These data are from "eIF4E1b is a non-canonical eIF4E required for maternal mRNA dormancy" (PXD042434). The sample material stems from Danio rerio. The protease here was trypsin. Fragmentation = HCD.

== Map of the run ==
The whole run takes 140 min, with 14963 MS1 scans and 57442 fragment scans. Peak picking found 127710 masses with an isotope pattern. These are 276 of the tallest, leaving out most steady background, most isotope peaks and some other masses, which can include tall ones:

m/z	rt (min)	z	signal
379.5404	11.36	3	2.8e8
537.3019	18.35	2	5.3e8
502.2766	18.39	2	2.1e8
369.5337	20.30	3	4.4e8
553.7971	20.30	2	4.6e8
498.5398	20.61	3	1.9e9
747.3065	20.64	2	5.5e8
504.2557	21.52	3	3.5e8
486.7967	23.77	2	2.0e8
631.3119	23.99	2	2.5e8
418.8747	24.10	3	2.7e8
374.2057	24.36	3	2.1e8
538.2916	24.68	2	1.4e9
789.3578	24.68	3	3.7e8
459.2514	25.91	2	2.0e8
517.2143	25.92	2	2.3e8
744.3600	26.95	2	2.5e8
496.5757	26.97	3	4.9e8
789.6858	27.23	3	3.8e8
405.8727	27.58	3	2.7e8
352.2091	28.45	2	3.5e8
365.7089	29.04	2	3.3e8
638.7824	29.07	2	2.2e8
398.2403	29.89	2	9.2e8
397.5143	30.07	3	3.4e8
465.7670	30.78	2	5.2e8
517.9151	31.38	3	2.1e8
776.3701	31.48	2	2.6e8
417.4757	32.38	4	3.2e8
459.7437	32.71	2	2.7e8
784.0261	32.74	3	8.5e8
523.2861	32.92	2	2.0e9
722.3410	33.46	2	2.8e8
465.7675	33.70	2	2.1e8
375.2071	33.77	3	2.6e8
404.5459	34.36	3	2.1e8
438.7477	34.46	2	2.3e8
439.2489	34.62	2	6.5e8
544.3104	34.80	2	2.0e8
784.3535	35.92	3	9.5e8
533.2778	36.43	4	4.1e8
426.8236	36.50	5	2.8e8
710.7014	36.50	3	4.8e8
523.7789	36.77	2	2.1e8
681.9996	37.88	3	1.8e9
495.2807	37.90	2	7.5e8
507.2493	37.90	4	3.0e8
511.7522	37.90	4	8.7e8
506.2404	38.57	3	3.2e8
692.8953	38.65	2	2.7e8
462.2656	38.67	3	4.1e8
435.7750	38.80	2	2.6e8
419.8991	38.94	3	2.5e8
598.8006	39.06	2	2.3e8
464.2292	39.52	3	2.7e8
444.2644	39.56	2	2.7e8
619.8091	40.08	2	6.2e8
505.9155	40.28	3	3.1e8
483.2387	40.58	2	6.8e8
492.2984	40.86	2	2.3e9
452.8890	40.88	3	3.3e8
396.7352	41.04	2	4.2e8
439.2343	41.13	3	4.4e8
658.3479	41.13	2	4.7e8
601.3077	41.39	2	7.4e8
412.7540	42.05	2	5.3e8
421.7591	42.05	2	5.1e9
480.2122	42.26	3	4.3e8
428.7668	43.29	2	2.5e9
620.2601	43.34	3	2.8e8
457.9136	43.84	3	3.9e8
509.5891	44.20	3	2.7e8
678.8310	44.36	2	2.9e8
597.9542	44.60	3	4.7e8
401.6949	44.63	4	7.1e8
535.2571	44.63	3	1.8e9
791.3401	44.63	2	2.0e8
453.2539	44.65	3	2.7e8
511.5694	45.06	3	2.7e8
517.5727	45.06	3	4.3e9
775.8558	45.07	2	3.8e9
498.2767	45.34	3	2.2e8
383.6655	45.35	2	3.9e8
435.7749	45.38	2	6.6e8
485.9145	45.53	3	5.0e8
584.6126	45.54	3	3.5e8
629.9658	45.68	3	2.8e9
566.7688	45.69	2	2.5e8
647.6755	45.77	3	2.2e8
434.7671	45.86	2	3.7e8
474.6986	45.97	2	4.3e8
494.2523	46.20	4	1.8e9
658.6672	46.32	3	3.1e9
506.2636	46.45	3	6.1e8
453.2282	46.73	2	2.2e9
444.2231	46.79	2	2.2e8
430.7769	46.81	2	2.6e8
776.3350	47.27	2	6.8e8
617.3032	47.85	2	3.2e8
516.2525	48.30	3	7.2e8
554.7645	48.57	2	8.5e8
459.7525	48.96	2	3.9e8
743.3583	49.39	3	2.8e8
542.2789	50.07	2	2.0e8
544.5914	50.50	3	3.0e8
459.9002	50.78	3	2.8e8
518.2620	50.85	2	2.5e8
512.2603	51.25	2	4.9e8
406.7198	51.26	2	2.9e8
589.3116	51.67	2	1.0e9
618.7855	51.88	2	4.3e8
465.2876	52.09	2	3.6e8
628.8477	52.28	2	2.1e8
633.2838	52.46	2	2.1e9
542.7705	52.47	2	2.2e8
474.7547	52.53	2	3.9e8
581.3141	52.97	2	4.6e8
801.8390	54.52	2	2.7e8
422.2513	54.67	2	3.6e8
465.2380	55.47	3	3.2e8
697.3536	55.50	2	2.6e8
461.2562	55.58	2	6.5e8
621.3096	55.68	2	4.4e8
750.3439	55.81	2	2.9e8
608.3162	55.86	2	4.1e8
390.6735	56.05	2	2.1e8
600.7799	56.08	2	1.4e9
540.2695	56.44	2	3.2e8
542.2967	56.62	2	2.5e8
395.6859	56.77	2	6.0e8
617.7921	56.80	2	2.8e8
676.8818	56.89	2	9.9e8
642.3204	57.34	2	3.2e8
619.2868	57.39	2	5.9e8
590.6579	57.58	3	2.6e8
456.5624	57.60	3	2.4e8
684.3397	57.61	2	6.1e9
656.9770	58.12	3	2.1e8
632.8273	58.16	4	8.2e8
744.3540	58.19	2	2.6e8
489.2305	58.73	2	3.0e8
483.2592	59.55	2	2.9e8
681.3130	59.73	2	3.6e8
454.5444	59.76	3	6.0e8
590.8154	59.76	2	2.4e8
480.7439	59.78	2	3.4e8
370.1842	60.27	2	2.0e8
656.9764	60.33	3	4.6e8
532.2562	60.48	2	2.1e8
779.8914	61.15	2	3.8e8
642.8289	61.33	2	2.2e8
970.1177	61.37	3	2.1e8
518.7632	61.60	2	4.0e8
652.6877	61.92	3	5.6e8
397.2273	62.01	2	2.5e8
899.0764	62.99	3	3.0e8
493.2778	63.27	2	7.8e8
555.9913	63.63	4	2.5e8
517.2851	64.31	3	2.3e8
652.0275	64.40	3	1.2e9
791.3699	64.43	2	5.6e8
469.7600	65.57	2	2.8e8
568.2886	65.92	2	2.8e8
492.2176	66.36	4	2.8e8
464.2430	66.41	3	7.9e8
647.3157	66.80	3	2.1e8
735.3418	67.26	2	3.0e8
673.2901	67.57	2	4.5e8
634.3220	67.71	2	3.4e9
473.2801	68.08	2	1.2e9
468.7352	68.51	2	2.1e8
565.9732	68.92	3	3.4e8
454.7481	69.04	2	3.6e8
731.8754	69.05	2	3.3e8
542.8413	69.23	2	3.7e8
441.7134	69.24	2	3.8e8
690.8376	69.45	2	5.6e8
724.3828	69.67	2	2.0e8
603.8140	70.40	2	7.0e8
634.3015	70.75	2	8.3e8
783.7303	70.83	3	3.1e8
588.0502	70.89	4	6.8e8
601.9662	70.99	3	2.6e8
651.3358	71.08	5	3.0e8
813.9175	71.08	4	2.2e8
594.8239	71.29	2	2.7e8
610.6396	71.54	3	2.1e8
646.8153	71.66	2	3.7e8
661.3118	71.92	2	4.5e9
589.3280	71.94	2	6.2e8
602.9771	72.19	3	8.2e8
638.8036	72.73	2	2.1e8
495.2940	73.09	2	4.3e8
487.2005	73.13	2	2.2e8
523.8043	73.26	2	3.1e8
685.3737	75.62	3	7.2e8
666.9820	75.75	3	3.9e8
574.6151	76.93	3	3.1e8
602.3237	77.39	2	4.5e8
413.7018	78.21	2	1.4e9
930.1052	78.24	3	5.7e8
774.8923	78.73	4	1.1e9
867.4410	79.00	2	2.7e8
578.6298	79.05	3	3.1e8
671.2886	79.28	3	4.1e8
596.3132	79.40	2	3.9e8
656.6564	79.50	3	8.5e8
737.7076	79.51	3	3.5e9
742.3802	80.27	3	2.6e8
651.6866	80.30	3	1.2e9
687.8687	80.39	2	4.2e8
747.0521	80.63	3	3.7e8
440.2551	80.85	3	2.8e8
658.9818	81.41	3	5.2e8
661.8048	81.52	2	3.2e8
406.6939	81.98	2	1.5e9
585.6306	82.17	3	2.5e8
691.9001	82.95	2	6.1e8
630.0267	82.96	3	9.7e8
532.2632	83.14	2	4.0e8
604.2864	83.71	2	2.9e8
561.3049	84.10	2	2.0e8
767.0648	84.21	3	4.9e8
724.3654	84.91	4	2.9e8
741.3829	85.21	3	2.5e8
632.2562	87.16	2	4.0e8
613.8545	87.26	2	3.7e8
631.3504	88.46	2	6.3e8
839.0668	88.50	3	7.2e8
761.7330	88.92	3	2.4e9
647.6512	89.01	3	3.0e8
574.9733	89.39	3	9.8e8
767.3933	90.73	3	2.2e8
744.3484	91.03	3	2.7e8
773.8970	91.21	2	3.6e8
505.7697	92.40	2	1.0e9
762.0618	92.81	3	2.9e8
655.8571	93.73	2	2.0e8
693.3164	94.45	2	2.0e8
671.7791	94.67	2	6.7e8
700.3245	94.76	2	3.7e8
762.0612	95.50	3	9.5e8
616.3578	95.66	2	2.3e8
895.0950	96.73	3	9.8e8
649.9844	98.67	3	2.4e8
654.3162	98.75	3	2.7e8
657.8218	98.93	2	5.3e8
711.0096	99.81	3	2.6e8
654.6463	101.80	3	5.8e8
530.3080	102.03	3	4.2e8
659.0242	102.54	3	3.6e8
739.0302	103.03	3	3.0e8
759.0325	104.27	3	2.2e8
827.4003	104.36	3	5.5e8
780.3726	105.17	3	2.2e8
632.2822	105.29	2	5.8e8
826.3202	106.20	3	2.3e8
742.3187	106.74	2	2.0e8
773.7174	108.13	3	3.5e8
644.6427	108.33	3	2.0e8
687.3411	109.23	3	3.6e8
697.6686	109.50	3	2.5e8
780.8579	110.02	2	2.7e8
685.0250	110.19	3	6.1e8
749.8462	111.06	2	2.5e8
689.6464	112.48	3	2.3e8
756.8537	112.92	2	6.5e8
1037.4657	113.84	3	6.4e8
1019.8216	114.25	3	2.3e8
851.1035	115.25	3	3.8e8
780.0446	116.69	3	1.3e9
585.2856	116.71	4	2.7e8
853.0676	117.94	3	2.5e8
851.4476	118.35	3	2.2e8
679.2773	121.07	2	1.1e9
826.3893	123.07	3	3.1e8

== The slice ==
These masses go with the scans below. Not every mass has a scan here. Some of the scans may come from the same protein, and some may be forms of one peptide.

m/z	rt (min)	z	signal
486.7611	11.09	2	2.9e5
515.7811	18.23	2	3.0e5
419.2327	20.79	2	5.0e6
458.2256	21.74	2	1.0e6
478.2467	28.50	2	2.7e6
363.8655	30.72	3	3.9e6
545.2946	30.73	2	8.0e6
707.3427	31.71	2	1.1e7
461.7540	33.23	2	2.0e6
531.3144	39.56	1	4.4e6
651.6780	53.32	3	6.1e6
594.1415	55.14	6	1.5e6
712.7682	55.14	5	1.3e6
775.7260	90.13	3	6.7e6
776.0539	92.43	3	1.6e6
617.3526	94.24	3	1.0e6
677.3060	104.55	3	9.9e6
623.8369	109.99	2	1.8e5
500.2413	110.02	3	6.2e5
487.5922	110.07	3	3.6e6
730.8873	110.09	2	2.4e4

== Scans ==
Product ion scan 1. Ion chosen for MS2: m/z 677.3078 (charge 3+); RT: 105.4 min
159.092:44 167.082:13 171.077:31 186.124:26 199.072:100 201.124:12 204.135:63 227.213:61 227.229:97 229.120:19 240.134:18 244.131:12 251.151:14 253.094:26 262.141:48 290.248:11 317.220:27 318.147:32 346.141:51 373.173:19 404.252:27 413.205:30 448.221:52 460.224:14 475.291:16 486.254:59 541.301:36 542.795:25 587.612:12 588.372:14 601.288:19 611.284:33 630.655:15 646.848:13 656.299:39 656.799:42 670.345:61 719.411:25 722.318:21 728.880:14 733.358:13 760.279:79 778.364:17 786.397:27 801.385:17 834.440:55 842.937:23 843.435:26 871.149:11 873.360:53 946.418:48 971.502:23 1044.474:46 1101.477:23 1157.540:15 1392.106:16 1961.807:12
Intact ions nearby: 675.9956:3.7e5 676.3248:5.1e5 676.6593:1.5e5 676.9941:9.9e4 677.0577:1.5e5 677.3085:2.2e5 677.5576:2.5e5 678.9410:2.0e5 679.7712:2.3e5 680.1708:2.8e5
Best match: KEPSVEMQDLIC[+45.9877]YWDK - 90%
From: Cystic fibrosis transmembrane conductance regulator (abcc4, A0A8M1N2Y9)
Interpreted peaks: immonium W at 159.09; b2-H2O+ at 240.13; y2-H2O+ at 244.13; y2+ at 262.14; internal-EPSV at 413.21; y3+ at 448.22; b5+ at 541.30; y4+ at 611.28; b6+ at 670.35; y5+ at 760.28; b7+ at 801.39; y6+ at 873.36; b9+ at 1044.47; y8+ at 1101.48; b10+ at 1157.54

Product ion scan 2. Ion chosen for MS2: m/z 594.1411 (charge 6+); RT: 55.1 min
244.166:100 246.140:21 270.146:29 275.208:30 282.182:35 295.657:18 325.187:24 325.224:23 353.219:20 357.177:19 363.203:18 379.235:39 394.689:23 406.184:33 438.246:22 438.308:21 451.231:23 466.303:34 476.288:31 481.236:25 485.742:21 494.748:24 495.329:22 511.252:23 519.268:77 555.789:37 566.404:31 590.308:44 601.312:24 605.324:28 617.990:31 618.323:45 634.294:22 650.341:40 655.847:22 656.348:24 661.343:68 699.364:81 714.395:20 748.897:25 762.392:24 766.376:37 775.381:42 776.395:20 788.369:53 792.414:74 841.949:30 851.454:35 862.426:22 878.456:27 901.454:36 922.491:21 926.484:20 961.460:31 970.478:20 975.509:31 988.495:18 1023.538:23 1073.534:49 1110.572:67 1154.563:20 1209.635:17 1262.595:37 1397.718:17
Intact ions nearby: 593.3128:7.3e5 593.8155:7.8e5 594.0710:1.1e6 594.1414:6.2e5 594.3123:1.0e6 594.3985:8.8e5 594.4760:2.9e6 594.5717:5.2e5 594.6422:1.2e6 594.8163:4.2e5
Best match: GHPNLAATPPGHASSPGLSQVSVSTVSTAHLYGHPK - 99%
From: Eukaryotic translation initiation factor 4 gamma 3 isoform X1 (eif4g3b, A0AC58IL91)
Interpreted peaks: y2+ at 244.17; internal-ATP at 270.15; b6++ at 295.66; internal-PNL at 325.19; b4+ at 406.18; y4+ at 438.25; b5+ at 519.27; y10++ at 555.79; b6+ at 590.31; y5+ at 601.31; y11++ at 605.32; y12++ at 655.85; y12++ 13C at 656.35; b7+ at 661.34; y13++ at 699.36; y6+ at 714.40; y14++ at 748.90; b8+ at 762.39; b17-H2O++ at 766.38; b17++ at 775.38; y15++ at 792.41; y16++ at 841.95; y7+ at 851.45; y8+ at 922.49; y9+ at 1023.54; b23-NH3++ at 1073.53; y10+ at 1110.57; y11+ at 1209.64; y13+ at 1397.72

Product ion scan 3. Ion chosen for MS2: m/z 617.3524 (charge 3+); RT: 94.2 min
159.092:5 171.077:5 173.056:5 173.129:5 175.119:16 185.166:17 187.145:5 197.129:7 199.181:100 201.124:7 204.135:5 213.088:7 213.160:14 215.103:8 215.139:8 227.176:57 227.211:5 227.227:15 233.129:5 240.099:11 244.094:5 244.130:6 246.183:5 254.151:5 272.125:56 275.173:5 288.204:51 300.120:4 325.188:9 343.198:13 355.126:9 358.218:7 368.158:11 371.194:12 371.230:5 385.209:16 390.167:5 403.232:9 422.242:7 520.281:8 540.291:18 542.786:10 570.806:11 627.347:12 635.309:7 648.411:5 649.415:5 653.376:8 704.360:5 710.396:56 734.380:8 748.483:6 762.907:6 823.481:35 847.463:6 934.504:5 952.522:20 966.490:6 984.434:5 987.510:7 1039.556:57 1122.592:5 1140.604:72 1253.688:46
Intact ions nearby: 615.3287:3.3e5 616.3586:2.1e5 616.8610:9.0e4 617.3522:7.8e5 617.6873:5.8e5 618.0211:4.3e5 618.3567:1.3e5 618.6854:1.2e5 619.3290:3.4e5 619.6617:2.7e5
Best match: ILVDGVLTSEIGLHDLR - 99%
From: Cystic fibrosis transmembrane conductance regulator (abcc4, A0A8M1N2Y9)
Interpreted peaks: internal-DG at 173.06; y1+ at 175.12; internal-LV-CO at 185.17; internal-LT-CO at 187.15; internal-LT-H2O at 197.13; a2+ at 199.18; internal-LV at 213.16; internal-VD at 215.10; internal-LT at 215.14; b2+ at 227.18; internal-VDG at 272.13; y2+ at 288.20; internal-VDGV at 371.19; internal-GVLT at 371.23; internal-LVDG at 385.21; y3+ at 403.23; y9++ at 520.28; y4+ at 540.29; y10++ at 570.81; y11++ at 627.35; y5+ at 653.38; y6+ at 710.40; y14++ at 762.91; y7+ at 823.48; y8+ at 952.52; y9+ at 1039.56; y10-H2O+ at 1122.59; y10+ at 1140.60; y11+ at 1253.69

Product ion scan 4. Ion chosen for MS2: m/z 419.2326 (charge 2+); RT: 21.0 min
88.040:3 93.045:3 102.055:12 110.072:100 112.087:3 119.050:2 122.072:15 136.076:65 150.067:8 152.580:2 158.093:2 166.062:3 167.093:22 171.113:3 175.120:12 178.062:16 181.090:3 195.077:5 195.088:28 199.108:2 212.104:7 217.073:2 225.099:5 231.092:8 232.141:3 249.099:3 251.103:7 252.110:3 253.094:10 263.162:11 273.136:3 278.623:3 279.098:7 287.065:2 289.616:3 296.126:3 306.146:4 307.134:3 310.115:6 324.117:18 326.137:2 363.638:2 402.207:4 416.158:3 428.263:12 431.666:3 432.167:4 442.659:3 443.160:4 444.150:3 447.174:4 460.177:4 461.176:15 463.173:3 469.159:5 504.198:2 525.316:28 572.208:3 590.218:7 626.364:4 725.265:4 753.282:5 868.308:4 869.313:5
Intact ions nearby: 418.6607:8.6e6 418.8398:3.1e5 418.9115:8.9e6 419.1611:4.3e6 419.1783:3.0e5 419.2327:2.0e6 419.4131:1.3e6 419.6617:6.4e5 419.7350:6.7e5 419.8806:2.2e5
Best match: NPTPPVGR - 99%
From: Eukaryotic translation initiation factor 4 gamma 3 isoform X1 (eif4g3b, A0AC58IL91)
Interpreted peaks: immonium R-NH3 at 112.09; y1-NH3+ at 158.09; y1+ at 175.12; b2-NH3+ at 195.08; b2+ at 212.10; y2+ at 232.14; y5++ at 263.16; b3-NH3+ at 296.13; y4+ at 428.26; y5+ at 525.32; y6+ at 626.36

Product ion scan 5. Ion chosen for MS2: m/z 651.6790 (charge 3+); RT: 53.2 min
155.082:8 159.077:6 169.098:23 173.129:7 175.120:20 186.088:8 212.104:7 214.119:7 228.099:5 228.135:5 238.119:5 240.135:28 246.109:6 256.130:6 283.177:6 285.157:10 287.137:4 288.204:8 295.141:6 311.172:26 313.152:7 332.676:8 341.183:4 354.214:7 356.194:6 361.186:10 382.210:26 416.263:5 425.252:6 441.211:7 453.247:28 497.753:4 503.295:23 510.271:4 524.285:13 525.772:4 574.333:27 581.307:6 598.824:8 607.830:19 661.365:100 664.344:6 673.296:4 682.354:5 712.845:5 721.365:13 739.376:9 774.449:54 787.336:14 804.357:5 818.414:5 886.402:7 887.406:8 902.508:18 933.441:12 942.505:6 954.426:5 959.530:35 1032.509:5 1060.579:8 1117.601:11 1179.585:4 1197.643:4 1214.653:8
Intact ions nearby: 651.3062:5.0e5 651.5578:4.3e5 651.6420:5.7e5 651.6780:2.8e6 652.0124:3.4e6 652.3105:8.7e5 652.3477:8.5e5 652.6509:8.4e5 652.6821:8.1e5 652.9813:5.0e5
Best match: PAAAAAAGTGPGTGQLSASQLR - 99%
From: Eukaryotic translation initiation factor 4 gamma 3 isoform X1 (eif4g3b, A0AC58IL91)
Interpreted peaks: internal-GP at 155.08; internal-GT at 159.08; b2+ at 169.10; y1+ at 175.12; internal-GQ at 186.09; internal-GPG at 212.10; internal-AAA at 214.12; internal-SAS-H2O at 228.10; internal-TGP-H2O at 238.12; b3+ at 240.14; internal-SAS at 246.11; internal-TGP at 256.13; a4+ at 283.18; internal-AAAA at 285.16; internal-TGQ at 287.14; y2+ at 288.20; b4+ at 311.17; internal-GTGP at 313.15; a5+ at 354.21; b5+ at 382.21; y3+ at 416.26; a6+ at 425.25; internal-PGTGQ at 441.21; b6+ at 453.25; y4+ at 503.30; b7+ at 524.29; y5+ at 574.33; b8+ at 581.31; y12-H2O++ at 598.82; y12++ at 607.83; y6+ at 661.37; b9-H2O+ at 664.34; b9+ at 682.35; b10-H2O+ at 721.37; b10+ at 739.38; y7+ at 774.45; b11-H2O+ at 818.41; y8+ at 902.51; y9-NH3+ at 942.51; y9+ at 959.53; y10+ at 1060.58; y11+ at 1117.60; b15+ at 1179.59; y12+ at 1214.65

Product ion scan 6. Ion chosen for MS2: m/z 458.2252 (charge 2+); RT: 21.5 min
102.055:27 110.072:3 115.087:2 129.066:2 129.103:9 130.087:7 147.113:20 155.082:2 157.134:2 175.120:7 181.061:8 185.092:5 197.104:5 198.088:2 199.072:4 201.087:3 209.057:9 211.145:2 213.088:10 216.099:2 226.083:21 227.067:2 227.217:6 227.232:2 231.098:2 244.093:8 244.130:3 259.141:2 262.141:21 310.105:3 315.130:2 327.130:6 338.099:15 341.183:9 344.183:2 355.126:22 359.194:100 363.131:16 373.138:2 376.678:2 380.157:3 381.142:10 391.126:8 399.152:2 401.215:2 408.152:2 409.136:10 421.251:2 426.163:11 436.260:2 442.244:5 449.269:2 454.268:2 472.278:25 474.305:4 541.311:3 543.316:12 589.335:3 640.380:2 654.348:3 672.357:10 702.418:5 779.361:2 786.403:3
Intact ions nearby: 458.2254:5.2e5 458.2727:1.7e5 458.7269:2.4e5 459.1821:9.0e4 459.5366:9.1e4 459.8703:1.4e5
Best match: ENEALPDK - 99%
From: Eukaryotic translation initiation factor 4 gamma 3 isoform X1 (eif4g3b, A0AC58IL91)
Interpreted peaks: a1+ at 102.06; y1-H2O+ at 129.10; y1-NH3+ at 130.09; y1+ at 147.11; internal-PD-CO at 185.09; internal-EA at 201.09; internal-LP at 211.15; internal-PD at 213.09; a2+ at 216.10; b2-H2O+ at 226.08; b2-NH3+ at 227.07; b2+ at 244.09; y2-H2O+ at 244.13; y2+ at 262.14; internal-NEA at 315.13; y3-H2O+ at 341.18; b3-H2O+ at 355.13; y3+ at 359.19; b3+ at 373.14; b4-H2O+ at 426.16; y4-H2O+ at 454.27; y4+ at 472.28; y5+ at 543.32; y6-H2O+ at 654.35; y6+ at 672.36; y7+ at 786.40

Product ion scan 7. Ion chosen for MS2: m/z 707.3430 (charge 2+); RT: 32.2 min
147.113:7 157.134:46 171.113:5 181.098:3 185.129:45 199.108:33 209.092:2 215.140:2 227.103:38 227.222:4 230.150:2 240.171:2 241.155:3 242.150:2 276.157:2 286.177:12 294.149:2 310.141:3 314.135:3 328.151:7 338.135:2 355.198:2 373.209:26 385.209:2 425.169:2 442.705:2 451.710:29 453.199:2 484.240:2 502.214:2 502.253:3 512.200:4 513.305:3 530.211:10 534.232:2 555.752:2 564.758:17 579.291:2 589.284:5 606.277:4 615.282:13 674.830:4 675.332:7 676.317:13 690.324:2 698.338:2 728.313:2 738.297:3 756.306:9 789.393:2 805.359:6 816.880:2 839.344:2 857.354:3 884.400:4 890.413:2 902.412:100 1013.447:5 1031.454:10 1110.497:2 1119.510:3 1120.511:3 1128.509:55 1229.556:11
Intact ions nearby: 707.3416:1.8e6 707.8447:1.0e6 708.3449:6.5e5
Best match: AITPEPESSEPEK - 99%
From: Eukaryotic translation initiation factor 4 gamma 3 isoform X1 (eif4g3b, A0AC58IL91)
Interpreted peaks: y1+ at 147.11; a2+ at 157.13; internal-TP-CO at 171.11; internal-TP-H2O at 181.10; b2+ at 185.13; internal-TP at 199.11; internal-PE-H2O at 209.09; internal-IT at 215.14; internal-PE at 227.10; y2+ at 276.16; b3+ at 286.18; internal-TPE-H2O at 310.14; internal-PES at 314.14; internal-TPE at 328.15; y3-H2O+ at 355.20; y3+ at 373.21; y8-H2O++ at 442.71; y8++ at 451.71; internal-PEPE at 453.20; y4-H2O+ at 484.24; y4+ at 502.25; internal-PESSE at 530.21; y10-H2O++ at 555.75; y10++ at 564.76; y5+ at 589.28; y11-H2O++ at 606.28; y11++ at 615.28; y6+ at 676.32; prec-H2O++ at 698.34; y7+ at 805.36; y8-H2O+ at 884.40; y8+ at 902.41; y9-H2O+ at 1013.45; y9+ at 1031.45; y10-H2O+ at 1110.50; b11-H2O+ at 1120.51; y10+ at 1128.51; y11+ at 1229.56

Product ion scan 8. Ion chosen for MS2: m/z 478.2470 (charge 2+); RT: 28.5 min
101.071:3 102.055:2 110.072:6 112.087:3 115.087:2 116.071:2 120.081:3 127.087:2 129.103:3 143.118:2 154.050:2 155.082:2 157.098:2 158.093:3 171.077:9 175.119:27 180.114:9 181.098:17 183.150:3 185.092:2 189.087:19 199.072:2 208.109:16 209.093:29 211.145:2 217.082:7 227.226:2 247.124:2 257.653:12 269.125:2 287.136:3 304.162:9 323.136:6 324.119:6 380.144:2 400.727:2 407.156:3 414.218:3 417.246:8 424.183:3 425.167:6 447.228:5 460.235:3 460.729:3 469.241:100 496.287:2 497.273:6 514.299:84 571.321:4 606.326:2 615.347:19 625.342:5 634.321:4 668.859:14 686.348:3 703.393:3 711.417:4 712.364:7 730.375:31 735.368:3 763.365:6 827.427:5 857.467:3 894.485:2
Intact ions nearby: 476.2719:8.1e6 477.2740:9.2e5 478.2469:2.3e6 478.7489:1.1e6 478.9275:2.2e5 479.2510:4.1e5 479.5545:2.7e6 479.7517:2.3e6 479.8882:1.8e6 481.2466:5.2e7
Best match: QPDTPLER - 99%
From: Eukaryotic translation initiation factor 4 gamma 3 isoform X1 (eif4g3b, A0AC58IL91)
Interpreted peaks: a1+ at 101.07; immonium E at 102.06; immonium R-NH3 at 112.09; y1-NH3+ at 158.09; y1+ at 175.12; internal-PL-CO at 183.15; internal-DT-CO at 189.09; internal-DT-H2O at 199.07; b2-H2O+ at 208.11; b2-NH3+ at 209.09; internal-PL at 211.15; internal-DT at 217.08; y4++ at 257.65; y2-NH3+ at 287.14; y2+ at 304.16; b3-H2O+ at 323.14; b3-NH3+ at 324.12; y7++ at 414.22; y3+ at 417.25; b4-H2O+ at 424.18; b4-NH3+ at 425.17; prec-H2O++ at 469.24; y4-H2O+ at 496.29; y4-NH3+ at 497.27; y4+ at 514.30; y5+ at 615.35; b6-H2O+ at 634.32; y6-H2O+ at 712.36; y6+ at 730.38; b7-H2O+ at 763.37; y7+ at 827.43

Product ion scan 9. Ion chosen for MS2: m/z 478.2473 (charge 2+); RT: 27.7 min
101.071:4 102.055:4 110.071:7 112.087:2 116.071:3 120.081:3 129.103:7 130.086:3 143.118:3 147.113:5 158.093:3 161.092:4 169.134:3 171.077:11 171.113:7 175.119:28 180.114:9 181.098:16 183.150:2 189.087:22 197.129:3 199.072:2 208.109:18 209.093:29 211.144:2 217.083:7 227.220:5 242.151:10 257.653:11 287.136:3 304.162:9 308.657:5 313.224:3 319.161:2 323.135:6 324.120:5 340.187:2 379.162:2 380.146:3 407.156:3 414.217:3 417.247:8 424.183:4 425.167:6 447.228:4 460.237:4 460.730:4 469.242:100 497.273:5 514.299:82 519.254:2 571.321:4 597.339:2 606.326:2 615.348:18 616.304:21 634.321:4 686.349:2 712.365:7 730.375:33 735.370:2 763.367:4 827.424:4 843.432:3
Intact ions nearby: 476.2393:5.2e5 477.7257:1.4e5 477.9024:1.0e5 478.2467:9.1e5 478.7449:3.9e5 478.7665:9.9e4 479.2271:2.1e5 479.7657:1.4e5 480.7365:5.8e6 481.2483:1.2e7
The same precursor as scan 8. Shared peaks include that scan's y2+, y3+, y4+, y4++, y5+, y6+, y7+ and y7++.
Best match: QPDTPLER - 99%
From: Eukaryotic translation initiation factor 4 gamma 3 isoform X1 (eif4g3b, A0AC58IL91)
Interpreted peaks: a1+ at 101.07; immonium E at 102.06; immonium R-NH3 at 112.09; y1-NH3+ at 158.09; y1+ at 175.12; internal-PL-CO at 183.15; internal-DT-CO at 189.09; internal-DT-H2O at 199.07; b2-H2O+ at 208.11; b2-NH3+ at 209.09; internal-PL at 211.14; internal-DT at 217.08; y4++ at 257.65; y2-NH3+ at 287.14; y2+ at 304.16; b3-H2O+ at 323.14; b3-NH3+ at 324.12; internal-PLE at 340.19; y7++ at 414.22; y3+ at 417.25; b4-H2O+ at 424.18; b4-NH3+ at 425.17; prec-H2O++ at 469.24; y4-NH3+ at 497.27; y4+ at 514.30; y5-H2O+ at 597.34; y5+ at 615.35; b6-H2O+ at 634.32; y6-H2O+ at 712.37; y6+ at 730.38; b7-H2O+ at 763.37; y7+ at 827.42

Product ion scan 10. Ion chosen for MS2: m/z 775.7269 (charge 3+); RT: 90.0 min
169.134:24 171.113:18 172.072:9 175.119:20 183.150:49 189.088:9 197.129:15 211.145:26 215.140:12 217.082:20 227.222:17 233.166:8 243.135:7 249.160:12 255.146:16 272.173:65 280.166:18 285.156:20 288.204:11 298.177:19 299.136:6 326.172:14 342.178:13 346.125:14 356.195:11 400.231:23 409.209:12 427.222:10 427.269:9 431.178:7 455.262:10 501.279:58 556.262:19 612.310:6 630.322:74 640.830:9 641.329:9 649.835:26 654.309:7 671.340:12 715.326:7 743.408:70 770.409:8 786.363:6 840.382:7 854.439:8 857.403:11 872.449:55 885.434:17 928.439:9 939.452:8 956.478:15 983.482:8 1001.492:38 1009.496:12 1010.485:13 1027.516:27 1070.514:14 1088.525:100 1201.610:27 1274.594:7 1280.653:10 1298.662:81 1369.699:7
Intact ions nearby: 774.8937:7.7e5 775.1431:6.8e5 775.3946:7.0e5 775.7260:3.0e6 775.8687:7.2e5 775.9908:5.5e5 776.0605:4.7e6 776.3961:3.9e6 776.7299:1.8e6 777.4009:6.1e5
Best match: AVNGLTDVDAAPLSEELETQPR - 99%
From: Eukaryotic translation initiation factor 4 gamma 3 isoform X1 (eif4g3b, A0AC58IL91)
Interpreted peaks: b2+ at 171.11; internal-NG at 172.07; y1+ at 175.12; internal-PL-CO at 183.15; internal-TD-CO at 189.09; internal-LT-H2O at 197.13; internal-PL at 211.15; internal-LT at 215.14; internal-TD at 217.08; internal-EL at 243.14; y2-NH3+ at 255.15; y2+ at 272.17; internal-PLS-H2O at 280.17; b3+ at 285.16; internal-PLS at 298.18; b4+ at 342.18; internal-SEE at 346.13; y3+ at 400.23; internal-PLSE at 427.22; a5+ at 427.27; internal-TDVD at 431.18; b5+ at 455.26; y4+ at 501.28; internal-PLSEE at 556.26; y5-H2O+ at 612.31; y5+ at 630.32; y11-H2O++ at 640.83; y11-H2O++ 13C at 641.33; y11++ at 649.84; b7-NH3+ at 654.31; b7+ at 671.34; y6+ at 743.41; b8+ at 770.41; y7-H2O+ at 854.44; y7+ at 872.45; b9+ at 885.43; b10-NH3+ at 939.45; b10+ at 956.48; y8-H2O+ at 983.48; y8+ at 1001.49; b11-H2O+ at 1009.50; b11-NH3+ at 1010.49; b11+ at 1027.52; y9-H2O+ at 1070.51; y9+ at 1088.53; y10+ at 1201.61; y11-H2O+ at 1280.65; y11+ at 1298.66; y12+ at 1369.70

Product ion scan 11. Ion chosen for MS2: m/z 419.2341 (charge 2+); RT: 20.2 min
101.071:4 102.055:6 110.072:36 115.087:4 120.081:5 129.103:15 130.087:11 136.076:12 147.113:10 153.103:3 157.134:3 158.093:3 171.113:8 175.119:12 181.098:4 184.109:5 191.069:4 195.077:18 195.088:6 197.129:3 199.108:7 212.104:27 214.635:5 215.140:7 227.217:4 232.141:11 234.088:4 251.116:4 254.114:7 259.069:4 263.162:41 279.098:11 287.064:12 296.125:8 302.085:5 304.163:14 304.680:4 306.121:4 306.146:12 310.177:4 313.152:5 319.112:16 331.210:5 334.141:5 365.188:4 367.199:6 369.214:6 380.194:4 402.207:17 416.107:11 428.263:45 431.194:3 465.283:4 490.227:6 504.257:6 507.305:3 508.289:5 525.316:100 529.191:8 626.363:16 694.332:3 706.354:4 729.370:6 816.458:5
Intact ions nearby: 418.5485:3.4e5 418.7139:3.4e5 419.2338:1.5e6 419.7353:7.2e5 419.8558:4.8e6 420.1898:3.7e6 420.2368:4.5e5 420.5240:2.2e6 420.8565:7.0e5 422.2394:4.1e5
The same precursor as scan 4. Recurring here: that scan's b2+, y1+, y2+, y4+, y5+, y5++ and y6+.
Best match: NPTPPVGR - 99%
From: Eukaryotic translation initiation factor 4 gamma 3 isoform X1 (eif4g3b, A0AC58IL91)
Interpreted peaks: y1-NH3+ at 158.09; internal-PT-CO at 171.11; y1+ at 175.12; internal-PT-H2O at 181.10; a2+ at 184.11; b2-NH3+ at 195.08; internal-PV at 197.13; internal-PT at 199.11; b2+ at 212.10; y4++ at 214.64; y2+ at 232.14; y5++ at 263.16; b3-NH3+ at 296.13; y6-H2O++ at 304.68; b3+ at 313.15; y3+ at 331.21; y4+ at 428.26; b5-NH3+ at 490.23; y5-NH3+ at 508.29; y5+ at 525.32; y6+ at 626.36

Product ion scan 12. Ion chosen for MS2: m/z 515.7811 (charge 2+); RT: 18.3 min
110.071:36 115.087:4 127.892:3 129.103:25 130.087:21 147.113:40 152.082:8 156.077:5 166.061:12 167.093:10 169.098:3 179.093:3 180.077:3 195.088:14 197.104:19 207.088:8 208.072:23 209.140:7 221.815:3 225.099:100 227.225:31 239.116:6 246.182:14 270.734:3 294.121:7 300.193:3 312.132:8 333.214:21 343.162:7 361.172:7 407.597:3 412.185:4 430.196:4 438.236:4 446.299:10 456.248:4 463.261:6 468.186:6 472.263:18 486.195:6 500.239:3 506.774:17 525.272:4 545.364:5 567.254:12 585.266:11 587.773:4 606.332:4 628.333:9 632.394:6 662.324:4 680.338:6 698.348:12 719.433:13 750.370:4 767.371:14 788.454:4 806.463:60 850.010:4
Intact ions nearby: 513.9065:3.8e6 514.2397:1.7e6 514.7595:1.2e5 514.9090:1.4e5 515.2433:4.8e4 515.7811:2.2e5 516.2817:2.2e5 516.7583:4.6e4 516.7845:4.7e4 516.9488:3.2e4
Best match: SHSSSVLSVK - 99%
From: Cystic fibrosis transmembrane conductance regulator (abcc4, A0A8M1N2Y9)
Interpreted peaks: immonium H at 110.07; y1-H2O+ at 129.10; y1-NH3+ at 130.09; y1+ at 147.11; a2+ at 197.10; b2-H2O+ at 207.09; b2+ at 225.10; y2+ at 246.18; b3-H2O+ at 294.12; internal-SVL at 300.19; b3+ at 312.13; y3+ at 333.21; internal-SSSV at 361.17; y4+ at 446.30; y9-H2O++ at 463.26; b5-H2O+ at 468.19; y9++ at 472.26; b5+ at 486.20; prec-H2O++ at 506.77; y5+ at 545.36; b6-H2O+ at 567.25; b6+ at 585.27; y6+ at 632.39; b7-H2O+ at 680.34; b7+ at 698.35; y7+ at 719.43; b8-H2O+ at 767.37; y8-H2O+ at 788.45; y8+ at 806.46

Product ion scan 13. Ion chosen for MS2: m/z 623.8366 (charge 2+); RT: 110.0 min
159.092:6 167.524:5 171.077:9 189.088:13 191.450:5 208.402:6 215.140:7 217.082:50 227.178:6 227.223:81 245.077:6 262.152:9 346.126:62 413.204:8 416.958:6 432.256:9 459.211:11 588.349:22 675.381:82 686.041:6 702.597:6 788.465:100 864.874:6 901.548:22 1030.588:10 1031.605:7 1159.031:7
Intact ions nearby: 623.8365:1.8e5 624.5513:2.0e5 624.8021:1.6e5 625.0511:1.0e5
Best match: TDEILSGVGLSR - 99%
From: Eukaryotic translation initiation factor 4 gamma 3 isoform X1 (eif4g3b, A0AC58IL91)
Interpreted peaks: a2+ at 189.09; b2+ at 217.08; internal-IL at 227.18; internal-DE at 245.08; y2+ at 262.15; b3+ at 346.13; y4+ at 432.26; b4+ at 459.21; y6+ at 588.35; y7+ at 675.38; y8+ at 788.47; y9+ at 901.55; y10+ at 1030.59

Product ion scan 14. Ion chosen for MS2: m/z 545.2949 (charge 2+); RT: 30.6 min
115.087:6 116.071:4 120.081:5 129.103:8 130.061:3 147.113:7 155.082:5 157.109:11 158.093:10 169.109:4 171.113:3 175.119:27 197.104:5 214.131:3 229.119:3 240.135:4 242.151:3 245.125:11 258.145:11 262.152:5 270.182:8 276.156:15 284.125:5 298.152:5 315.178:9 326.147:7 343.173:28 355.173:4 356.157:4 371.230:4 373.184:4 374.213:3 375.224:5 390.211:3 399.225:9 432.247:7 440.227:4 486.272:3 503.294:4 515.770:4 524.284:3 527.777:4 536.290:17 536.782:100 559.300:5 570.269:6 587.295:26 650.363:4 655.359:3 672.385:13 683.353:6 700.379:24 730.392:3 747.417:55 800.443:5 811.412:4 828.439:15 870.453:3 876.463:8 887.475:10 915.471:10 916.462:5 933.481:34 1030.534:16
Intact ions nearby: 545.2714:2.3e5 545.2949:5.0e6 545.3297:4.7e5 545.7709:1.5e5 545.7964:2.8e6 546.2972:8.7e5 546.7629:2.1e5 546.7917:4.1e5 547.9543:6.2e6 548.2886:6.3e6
Best match: RGEPFLQSR - 99%
From: Eukaryotic translation initiation factor 4 gamma 3 isoform X1 (eif4g3b, A0AC58IL91)
Interpreted peaks: immonium F at 120.08; y1-H2O+ at 157.11; y1-NH3+ at 158.09; y1+ at 175.12; b2-NH3+ at 197.10; b2+ at 214.13; internal-LQ at 242.15; y2-NH3+ at 245.13; y2+ at 262.15; internal-GEP at 284.13; a3+ at 315.18; b3-NH3+ at 326.15; b3+ at 343.17; y3-NH3+ at 373.18; y6++ at 374.21; y3+ at 390.21; b4+ at 440.23; y4-NH3+ at 486.27; y4+ at 503.29; prec-H2O++ at 536.29; prec-NH3++ at 536.78; a5+ at 559.30; b5-NH3+ at 570.27; b5+ at 587.30; y5+ at 650.36; a6+ at 672.39; b6-NH3+ at 683.35; b6+ at 700.38; y6-NH3+ at 730.39; y6+ at 747.42; a7+ at 800.44; b7-NH3+ at 811.41; b7+ at 828.44; y7+ at 876.46; a8+ at 887.48; b8+ at 915.47; y8-NH3+ at 916.46; y8+ at 933.48

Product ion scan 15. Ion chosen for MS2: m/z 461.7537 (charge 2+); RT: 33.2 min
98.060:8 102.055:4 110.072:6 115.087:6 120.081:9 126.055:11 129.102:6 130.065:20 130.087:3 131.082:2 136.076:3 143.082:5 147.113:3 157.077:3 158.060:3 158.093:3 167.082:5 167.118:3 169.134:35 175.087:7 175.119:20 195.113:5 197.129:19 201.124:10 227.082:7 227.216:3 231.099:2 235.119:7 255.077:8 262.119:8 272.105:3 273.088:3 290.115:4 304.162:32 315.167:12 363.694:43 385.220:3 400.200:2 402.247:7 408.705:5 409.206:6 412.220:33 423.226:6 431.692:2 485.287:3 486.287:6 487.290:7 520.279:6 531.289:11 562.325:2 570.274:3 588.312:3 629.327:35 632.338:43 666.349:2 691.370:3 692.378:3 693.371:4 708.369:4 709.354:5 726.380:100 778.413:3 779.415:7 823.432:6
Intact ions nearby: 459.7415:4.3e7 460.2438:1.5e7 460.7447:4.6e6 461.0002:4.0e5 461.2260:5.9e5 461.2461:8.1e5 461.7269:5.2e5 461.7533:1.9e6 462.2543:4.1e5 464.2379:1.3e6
Best match: VPPPLDER - 99%
From: Eukaryotic translation initiation factor 4 gamma 3 isoform X1 (eif4g3b, A0AC58IL91)
Interpreted peaks: immonium E at 102.06; y1-NH3+ at 158.09; internal-PP-CO at 167.12; a2+ at 169.13; y1+ at 175.12; internal-PP at 195.11; b2+ at 197.13; y2+ at 304.16; y5++ at 315.17; y6++ at 363.69; y7++ at 412.22; internal-PPLD at 423.23; internal-PPPLD at 520.28; y5+ at 629.33; y6-H2O+ at 708.37; y6-NH3+ at 709.35; y6+ at 726.38; y7+ at 823.43

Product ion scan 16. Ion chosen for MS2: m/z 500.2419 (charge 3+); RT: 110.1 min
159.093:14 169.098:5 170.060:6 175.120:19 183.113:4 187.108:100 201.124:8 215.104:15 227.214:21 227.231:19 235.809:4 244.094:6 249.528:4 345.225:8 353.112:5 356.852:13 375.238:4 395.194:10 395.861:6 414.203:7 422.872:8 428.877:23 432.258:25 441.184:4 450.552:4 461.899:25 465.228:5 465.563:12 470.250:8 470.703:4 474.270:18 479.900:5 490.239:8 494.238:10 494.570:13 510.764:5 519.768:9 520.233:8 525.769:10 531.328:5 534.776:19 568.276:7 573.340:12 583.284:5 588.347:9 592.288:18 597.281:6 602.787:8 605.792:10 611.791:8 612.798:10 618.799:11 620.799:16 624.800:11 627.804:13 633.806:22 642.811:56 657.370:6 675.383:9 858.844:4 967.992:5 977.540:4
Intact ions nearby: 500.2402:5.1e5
Against scan 13, the neutral mass is about 252.05 Da heavier. The two peak together, so the shorter may have broken off the longer in the ion source. Recurring here: that scan's y4+, y6+ and y7+.
Best match: DVTDEILSGVGLSR with a calcium ion in place of two protons (+37.947 Da); the site is not settled - 90%
From: Eukaryotic translation initiation factor 4 gamma 3 isoform X1 (eif4g3b, A0AC58IL91)
Interpreted peaks: y1+ at 175.12; internal-VT-H2O at 183.11; a2+ at 187.11; internal-VT at 201.12; b2+ at 215.10; y3+ at 375.24; y11+++ at 395.19; y12+++ at 428.88; y4+ at 432.26; y13+++ at 461.90; prec-H2O+++ at 494.24; prec-NH3+++ at 494.57; y10-H2O++ at 525.77; y5+ at 531.33; y10++ at 534.78; y11-H2O++ at 583.28; y6+ at 588.35; y11++ at 592.29; y12-H2O++ at 633.81; y12++ at 642.81; y7-H2O+ at 657.37; y7+ at 675.38

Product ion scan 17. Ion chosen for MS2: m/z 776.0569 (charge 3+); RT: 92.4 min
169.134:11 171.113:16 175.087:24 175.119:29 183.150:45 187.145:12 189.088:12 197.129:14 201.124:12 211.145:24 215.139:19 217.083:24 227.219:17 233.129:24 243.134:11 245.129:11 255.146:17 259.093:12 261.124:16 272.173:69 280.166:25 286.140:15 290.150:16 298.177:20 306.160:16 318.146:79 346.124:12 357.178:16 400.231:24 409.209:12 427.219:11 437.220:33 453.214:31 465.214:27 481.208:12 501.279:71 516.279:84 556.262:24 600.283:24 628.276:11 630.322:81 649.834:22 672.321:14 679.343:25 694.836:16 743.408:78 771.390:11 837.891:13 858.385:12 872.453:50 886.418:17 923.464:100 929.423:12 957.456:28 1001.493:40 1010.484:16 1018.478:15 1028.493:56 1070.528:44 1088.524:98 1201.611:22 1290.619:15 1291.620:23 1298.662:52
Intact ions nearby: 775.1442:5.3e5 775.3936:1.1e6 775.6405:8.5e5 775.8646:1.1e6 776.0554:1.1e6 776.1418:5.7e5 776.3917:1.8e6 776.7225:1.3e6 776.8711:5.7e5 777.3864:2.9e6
Relative to scan 10, this peptide measures about 0.99 Da heavier. The peaks in common include that scan's y5+, y6+, y7+, y8+, y9+, y10+, y11+ and y11++. Shifted by that mass: that scan's b3+ to 286.14, b7+ to 672.32, b8+ to 771.39, b9+ to 886.42, b10+ to 957.46.
Best match: AVN[Deamidated]GLTDVDAAPLSEELETQPR - 98%
From: Eukaryotic translation initiation factor 4 gamma 3 isoform X1 (eif4g3b, A0AC58IL91)
Interpreted peaks: b2+ at 171.11; y1+ at 175.12; internal-PL-CO at 183.15; internal-LT-CO at 187.15; internal-TD-CO at 189.09; internal-LT-H2O at 197.13; internal-LS at 201.12; internal-PL at 211.15; internal-LT at 215.14; internal-TD at 217.08; internal-EL at 243.13; y2-NH3+ at 255.15; internal-EE at 259.09; y2+ at 272.17; internal-PLS-H2O at 280.17; b3+ at 286.14; internal-PLS at 298.18; internal-SEE at 346.12; internal-VDAA at 357.18; y3+ at 400.23; internal-PLSE at 427.22; y4+ at 501.28; internal-PLSEE at 556.26; y5+ at 630.32; y11++ at 649.83; b7+ at 672.32; y6+ at 743.41; b8+ at 771.39; y7+ at 872.45; b9+ at 886.42; b10+ at 957.46; y8+ at 1001.49; b11-H2O+ at 1010.48; b11+ at 1028.49; y9+ at 1088.52; y10+ at 1201.61; y11+ at 1298.66

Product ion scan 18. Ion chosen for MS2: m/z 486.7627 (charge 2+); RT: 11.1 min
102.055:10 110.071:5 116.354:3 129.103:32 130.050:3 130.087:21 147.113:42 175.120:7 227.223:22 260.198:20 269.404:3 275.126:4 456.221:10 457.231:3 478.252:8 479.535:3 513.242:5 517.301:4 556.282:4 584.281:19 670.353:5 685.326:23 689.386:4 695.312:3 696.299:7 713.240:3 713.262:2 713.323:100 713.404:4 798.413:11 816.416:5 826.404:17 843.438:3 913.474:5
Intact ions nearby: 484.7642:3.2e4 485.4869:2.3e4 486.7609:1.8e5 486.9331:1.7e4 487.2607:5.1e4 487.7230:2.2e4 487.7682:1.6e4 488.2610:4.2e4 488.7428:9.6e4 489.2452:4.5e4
Best match: RPSN[Deamidated]GAEIK - 85%
From: Eukaryotic translation initiation factor 4 gamma 3 isoform X1 (eif4g3b, A0AC58IL91)
Interpreted peaks: immonium E at 102.06; y1-H2O+ at 129.10; y1-NH3+ at 130.09; y1+ at 147.11; y2+ at 260.20; b4+ at 456.22; prec-NH3++ at 478.25; b5+ at 513.24; y5+ at 517.30; a6+ at 556.28; b6+ at 584.28; a7+ at 685.33; b7-H2O+ at 695.31; b7-NH3+ at 696.30; b7+ at 713.32; a8+ at 798.41; y8+ at 816.42; b8+ at 826.40

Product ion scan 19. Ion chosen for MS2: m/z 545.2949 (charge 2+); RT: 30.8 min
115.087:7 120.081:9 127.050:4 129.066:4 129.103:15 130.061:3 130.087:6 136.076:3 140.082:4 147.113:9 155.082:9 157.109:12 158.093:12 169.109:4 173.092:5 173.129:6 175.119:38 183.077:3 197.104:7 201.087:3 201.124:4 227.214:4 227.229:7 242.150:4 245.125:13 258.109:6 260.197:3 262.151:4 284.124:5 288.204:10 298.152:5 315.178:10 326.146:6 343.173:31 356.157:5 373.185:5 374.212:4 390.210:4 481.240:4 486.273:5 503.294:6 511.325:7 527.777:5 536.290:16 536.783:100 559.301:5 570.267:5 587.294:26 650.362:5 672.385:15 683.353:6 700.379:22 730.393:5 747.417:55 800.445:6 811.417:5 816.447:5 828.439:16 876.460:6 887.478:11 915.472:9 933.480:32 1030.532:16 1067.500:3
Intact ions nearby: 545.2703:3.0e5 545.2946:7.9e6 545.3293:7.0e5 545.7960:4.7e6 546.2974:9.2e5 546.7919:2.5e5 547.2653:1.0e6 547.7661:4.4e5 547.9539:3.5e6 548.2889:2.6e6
The same precursor as scan 14 and at about the same time. Shared peaks include scan 14's y2+, y3+, y4+, y5+, y6+, y6++, y7+ and y8+.
Best match: RGEPFLQSR - 99%
From: Eukaryotic translation initiation factor 4 gamma 3 isoform X1 (eif4g3b, A0AC58IL91)
Interpreted peaks: immonium F at 120.08; y1-H2O+ at 157.11; y1-NH3+ at 158.09; y1+ at 175.12; b2-NH3+ at 197.10; internal-LQ at 242.15; y2-NH3+ at 245.13; y2+ at 262.15; internal-GEP at 284.12; a3+ at 315.18; b3-NH3+ at 326.15; b3+ at 343.17; y3-NH3+ at 373.19; y6++ at 374.21; y3+ at 390.21; y4-NH3+ at 486.27; y4+ at 503.29; prec-H2O++ at 536.29; prec-NH3++ at 536.78; a5+ at 559.30; b5-NH3+ at 570.27; b5+ at 587.29; y5+ at 650.36; a6+ at 672.39; b6-NH3+ at 683.35; b6+ at 700.38; y6-NH3+ at 730.39; y6+ at 747.42; a7+ at 800.45; b7-NH3+ at 811.42; b7+ at 828.44; y7+ at 876.46; a8+ at 887.48; b8+ at 915.47; y8+ at 933.48

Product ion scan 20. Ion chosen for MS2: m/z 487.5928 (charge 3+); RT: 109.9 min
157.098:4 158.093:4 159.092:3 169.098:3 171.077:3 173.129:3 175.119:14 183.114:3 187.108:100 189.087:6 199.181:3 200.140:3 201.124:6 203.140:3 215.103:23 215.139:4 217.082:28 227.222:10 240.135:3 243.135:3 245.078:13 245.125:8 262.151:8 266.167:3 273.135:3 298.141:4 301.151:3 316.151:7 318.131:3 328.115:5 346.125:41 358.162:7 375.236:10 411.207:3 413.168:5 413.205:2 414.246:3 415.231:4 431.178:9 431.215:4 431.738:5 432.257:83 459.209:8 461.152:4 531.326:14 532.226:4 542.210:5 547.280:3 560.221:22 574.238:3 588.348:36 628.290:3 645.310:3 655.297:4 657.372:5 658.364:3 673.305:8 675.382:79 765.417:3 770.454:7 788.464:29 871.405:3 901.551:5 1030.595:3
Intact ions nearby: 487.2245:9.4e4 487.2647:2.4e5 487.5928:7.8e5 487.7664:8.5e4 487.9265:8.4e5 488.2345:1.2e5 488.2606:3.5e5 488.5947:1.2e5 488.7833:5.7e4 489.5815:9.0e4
Against scan 16, the neutral mass is about 37.95 Da lighter. Shared peaks include scan 16's b2+, y1+, y3+, y4+, y5+, y6+ and y7+.
Best match: DVTDEILSGVGLSR - 99%
From: Eukaryotic translation initiation factor 4 gamma 3 isoform X1 (eif4g3b, A0AC58IL91)
Interpreted peaks: internal-GV at 157.10; y1-NH3+ at 158.09; internal-VT-CO at 173.13; y1+ at 175.12; internal-VT-H2O at 183.11; a2+ at 187.11; internal-TD-CO at 189.09; internal-VT at 201.12; b2+ at 215.10; internal-EI-CO at 215.14; internal-TD at 217.08; internal-EI at 243.14; internal-DE at 245.08; y2-NH3+ at 245.13; y2+ at 262.15; y5++ at 266.17; b3-H2O+ at 298.14; internal-SGVG at 301.15; b3+ at 316.15; internal-TDE-H2O at 328.12; internal-TDE at 346.13; internal-DEI at 358.16; y3+ at 375.24; b4-H2O+ at 413.17; y4-H2O+ at 414.25; y4-NH3+ at 415.23; b4+ at 431.18; y4+ at 432.26; internal-TDEI at 459.21; y5+ at 531.33; a5+ at 532.23; b5-H2O+ at 542.21; b5+ at 560.22; y6+ at 588.35; a6+ at 645.31; b6-H2O+ at 655.30; y7-H2O+ at 657.37; b6+ at 673.31; y7+ at 675.38; y8-H2O+ at 770.45; y8+ at 788.46; y9+ at 901.55; y10+ at 1030.60

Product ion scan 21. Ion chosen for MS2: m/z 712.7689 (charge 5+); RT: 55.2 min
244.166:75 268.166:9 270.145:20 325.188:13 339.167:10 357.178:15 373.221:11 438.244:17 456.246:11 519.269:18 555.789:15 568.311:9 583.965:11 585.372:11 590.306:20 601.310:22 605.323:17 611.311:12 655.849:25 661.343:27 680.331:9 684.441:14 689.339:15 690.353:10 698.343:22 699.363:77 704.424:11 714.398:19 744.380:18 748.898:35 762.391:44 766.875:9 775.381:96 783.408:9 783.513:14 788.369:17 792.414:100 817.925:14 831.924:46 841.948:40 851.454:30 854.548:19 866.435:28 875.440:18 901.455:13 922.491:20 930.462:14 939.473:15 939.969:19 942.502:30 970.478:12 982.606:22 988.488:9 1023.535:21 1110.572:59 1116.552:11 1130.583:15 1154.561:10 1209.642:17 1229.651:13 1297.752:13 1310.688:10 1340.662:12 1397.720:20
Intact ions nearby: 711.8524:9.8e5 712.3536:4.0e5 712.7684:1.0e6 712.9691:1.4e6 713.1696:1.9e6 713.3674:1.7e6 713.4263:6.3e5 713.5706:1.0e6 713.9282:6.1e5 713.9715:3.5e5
Same neutral mass as scan 2, at another charge and at about the same time. Recurring here: that scan's y11+, y11++, y12++, y13+, y13++, y14++, y15++ and y16++.
Best match: GHPNLAATPPGHASSPGLSQVSVSTVSTAHLYGHPK - 99%
From: Eukaryotic translation initiation factor 4 gamma 3 isoform X1 (eif4g3b, A0AC58IL91)
Interpreted peaks: y2+ at 244.17; internal-PGL at 268.17; internal-ATP at 270.15; internal-PNL at 325.19; y4+ at 438.24; b5+ at 519.27; y10++ at 555.79; internal-PNLAAT at 568.31; b19+++ at 583.97; b6+ at 590.31; y5+ at 601.31; y11++ at 605.32; b13++ at 611.31; y12++ at 655.85; b7+ at 661.34; b15-H2O++ at 689.34; y13-H2O++ at 690.35; b15++ at 698.34; y13++ at 699.36; y6+ at 714.40; b8-H2O+ at 744.38; y14++ at 748.90; b8+ at 762.39; b17-NH3++ at 766.88; b17++ at 775.38; y15-H2O++ at 783.41; y15++ at 792.41; b18++ at 831.92; y16++ at 841.95; y7+ at 851.45; b19-H2O++ at 866.44; b19++ at 875.44; y8+ at 922.49; b20-H2O++ at 930.46; b20++ at 939.47; b20++ 13C at 939.97; y9+ at 1023.54; y10+ at 1110.57; y11+ at 1209.64; y12+ at 1310.69; y13+ at 1397.72

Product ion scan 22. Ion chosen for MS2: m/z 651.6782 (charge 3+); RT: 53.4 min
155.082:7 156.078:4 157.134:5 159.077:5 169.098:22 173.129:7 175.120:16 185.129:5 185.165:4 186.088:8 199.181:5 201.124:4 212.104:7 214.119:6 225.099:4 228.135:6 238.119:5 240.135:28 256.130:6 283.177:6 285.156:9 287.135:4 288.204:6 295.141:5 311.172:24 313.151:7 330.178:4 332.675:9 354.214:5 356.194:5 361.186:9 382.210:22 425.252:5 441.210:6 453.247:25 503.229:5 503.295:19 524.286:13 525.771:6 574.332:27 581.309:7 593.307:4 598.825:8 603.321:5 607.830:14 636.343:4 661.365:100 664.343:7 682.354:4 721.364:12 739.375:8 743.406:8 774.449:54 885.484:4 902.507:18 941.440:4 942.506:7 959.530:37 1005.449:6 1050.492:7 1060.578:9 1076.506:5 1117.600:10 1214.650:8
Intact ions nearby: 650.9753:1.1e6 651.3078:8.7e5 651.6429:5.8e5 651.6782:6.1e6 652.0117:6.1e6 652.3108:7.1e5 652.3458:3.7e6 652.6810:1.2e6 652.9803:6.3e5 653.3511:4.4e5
Same precursor as scan 5 and at about the same time. Shared peaks include that scan's y6+, y7+, y8+, y9+, y10+, y11+, y12+ and y12++.
Best match: PAAAAAAGTGPGTGQLSASQLR - 99%
From: Eukaryotic translation initiation factor 4 gamma 3 isoform X1 (eif4g3b, A0AC58IL91)
Interpreted peaks: internal-GP at 155.08; internal-GT at 159.08; b2+ at 169.10; internal-LS-CO at 173.13; y1+ at 175.12; internal-GQ at 186.09; internal-LS at 201.12; internal-GPG at 212.10; internal-AAA at 214.12; internal-TGP-H2O at 238.12; b3+ at 240.14; internal-TGP at 256.13; a4+ at 283.18; internal-AAAA at 285.16; internal-TGQ at 287.14; y2+ at 288.20; b4+ at 311.17; internal-GTGP at 313.15; a5+ at 354.21; b5+ at 382.21; a6+ at 425.25; internal-PGTGQ at 441.21; b6+ at 453.25; y4+ at 503.30; b7+ at 524.29; y5+ at 574.33; b8+ at 581.31; y12-H2O++ at 598.83; y12++ at 607.83; y13++ at 636.34; y6+ at 661.37; b9-H2O+ at 664.34; b9+ at 682.35; b10-H2O+ at 721.36; b10+ at 739.38; y7+ at 774.45; y8-NH3+ at 885.48; y8+ at 902.51; y9-NH3+ at 942.51; y9+ at 959.53; y10+ at 1060.58; y11+ at 1117.60; y12+ at 1214.65

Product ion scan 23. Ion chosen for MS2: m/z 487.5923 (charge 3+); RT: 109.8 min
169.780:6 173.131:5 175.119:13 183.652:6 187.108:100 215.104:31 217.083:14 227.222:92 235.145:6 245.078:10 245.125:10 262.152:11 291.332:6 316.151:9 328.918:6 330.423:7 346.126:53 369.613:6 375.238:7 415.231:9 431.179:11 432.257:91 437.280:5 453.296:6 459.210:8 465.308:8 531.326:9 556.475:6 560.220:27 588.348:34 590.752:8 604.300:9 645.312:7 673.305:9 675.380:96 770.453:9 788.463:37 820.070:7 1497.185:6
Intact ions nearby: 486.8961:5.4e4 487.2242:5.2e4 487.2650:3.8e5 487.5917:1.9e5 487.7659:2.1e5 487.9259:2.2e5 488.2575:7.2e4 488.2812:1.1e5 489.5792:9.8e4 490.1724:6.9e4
Same precursor as scan 20 and at about the same time. The peaks in common include that scan's y1+, y2+, y3+, y4+, y5+, y6+, y7+ and y8+.
Best match: DVTDEILSGVGLSR - 99%
From: Eukaryotic translation initiation factor 4 gamma 3 isoform X1 (eif4g3b, A0AC58IL91)
Interpreted peaks: y1+ at 175.12; a2+ at 187.11; b2+ at 215.10; internal-TD at 217.08; internal-DE at 245.08; y2-NH3+ at 245.13; y2+ at 262.15; b3+ at 316.15; internal-TDE at 346.13; y3+ at 375.24; y4-NH3+ at 415.23; b4+ at 431.18; y4+ at 432.26; internal-TDEI at 459.21; y5+ at 531.33; b5+ at 560.22; y6+ at 588.35; a6+ at 645.31; b6+ at 673.31; y7+ at 675.38; y8-H2O+ at 770.45; y8+ at 788.46

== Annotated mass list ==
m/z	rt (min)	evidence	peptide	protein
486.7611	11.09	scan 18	RPSN[Deamidated]GAEIK	eif4g3b
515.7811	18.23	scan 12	SHSSSVLSVK	abcc4
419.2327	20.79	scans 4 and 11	NPTPPVGR	eif4g3b
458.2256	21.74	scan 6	ENEALPDK	eif4g3b
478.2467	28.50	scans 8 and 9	QPDTPLER	eif4g3b
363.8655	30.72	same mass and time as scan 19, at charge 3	RGEPFLQSR	eif4g3b
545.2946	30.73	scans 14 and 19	RGEPFLQSR	eif4g3b
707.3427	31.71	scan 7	AITPEPESSEPEK	eif4g3b
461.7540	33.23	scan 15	VPPPLDER	eif4g3b
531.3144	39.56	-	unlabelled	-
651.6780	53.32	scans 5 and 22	PAAAAAAGTGPGTGQLSASQLR	eif4g3b
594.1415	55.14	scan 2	GHPNLAATPPGHASSPGLSQVSVSTVSTAHLYGHPK	eif4g3b
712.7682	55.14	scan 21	GHPNLAATPPGHASSPGLSQVSVSTVSTAHLYGHPK	eif4g3b
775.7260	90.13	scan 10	AVNGLTDVDAAPLSEELETQPR	eif4g3b
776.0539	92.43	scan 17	AVN[Deamidated]GLTDVDAAPLSEELETQPR	eif4g3b
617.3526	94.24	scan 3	ILVDGVLTSEIGLHDLR	abcc4
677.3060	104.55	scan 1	KEPSVEMQDLIC[+45.9877]YWDK	abcc4
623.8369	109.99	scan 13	TDEILSGVGLSR	eif4g3b
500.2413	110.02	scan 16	DVTDEILSGVGLSR and a calcium ion in place of two protons (+37.947 Da), position not fixed by the fragments	eif4g3b
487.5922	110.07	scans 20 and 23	DVTDEILSGVGLSR	eif4g3b
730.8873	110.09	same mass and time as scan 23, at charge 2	DVTDEILSGVGLSR	eif4g3b

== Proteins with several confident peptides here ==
- Scans 1, 3 and 12: 3 peptides of Cystic fibrosis transmembrane conductance regulator (abcc4, A0A8M1N2Y9). These scans cover residues 412-427, 668-677 and 1110-1126 of its 1331 residues.
- Scans 2, 4, 5, 6, 7, 8, 9, 10, 11, 13, 14, 15, 16, 17, 18, 19, 20, 21, 22 and 23: 12 peptides of Eukaryotic translation initiation factor 4 gamma 3 isoform X1 (eif4g3b, A0AC58IL91). These scans cover residues 11-32, 58-65, 94-129, 331-352, 428-435, 495-507, 526-547, 632-640 and 645-661 of its 1733 residues.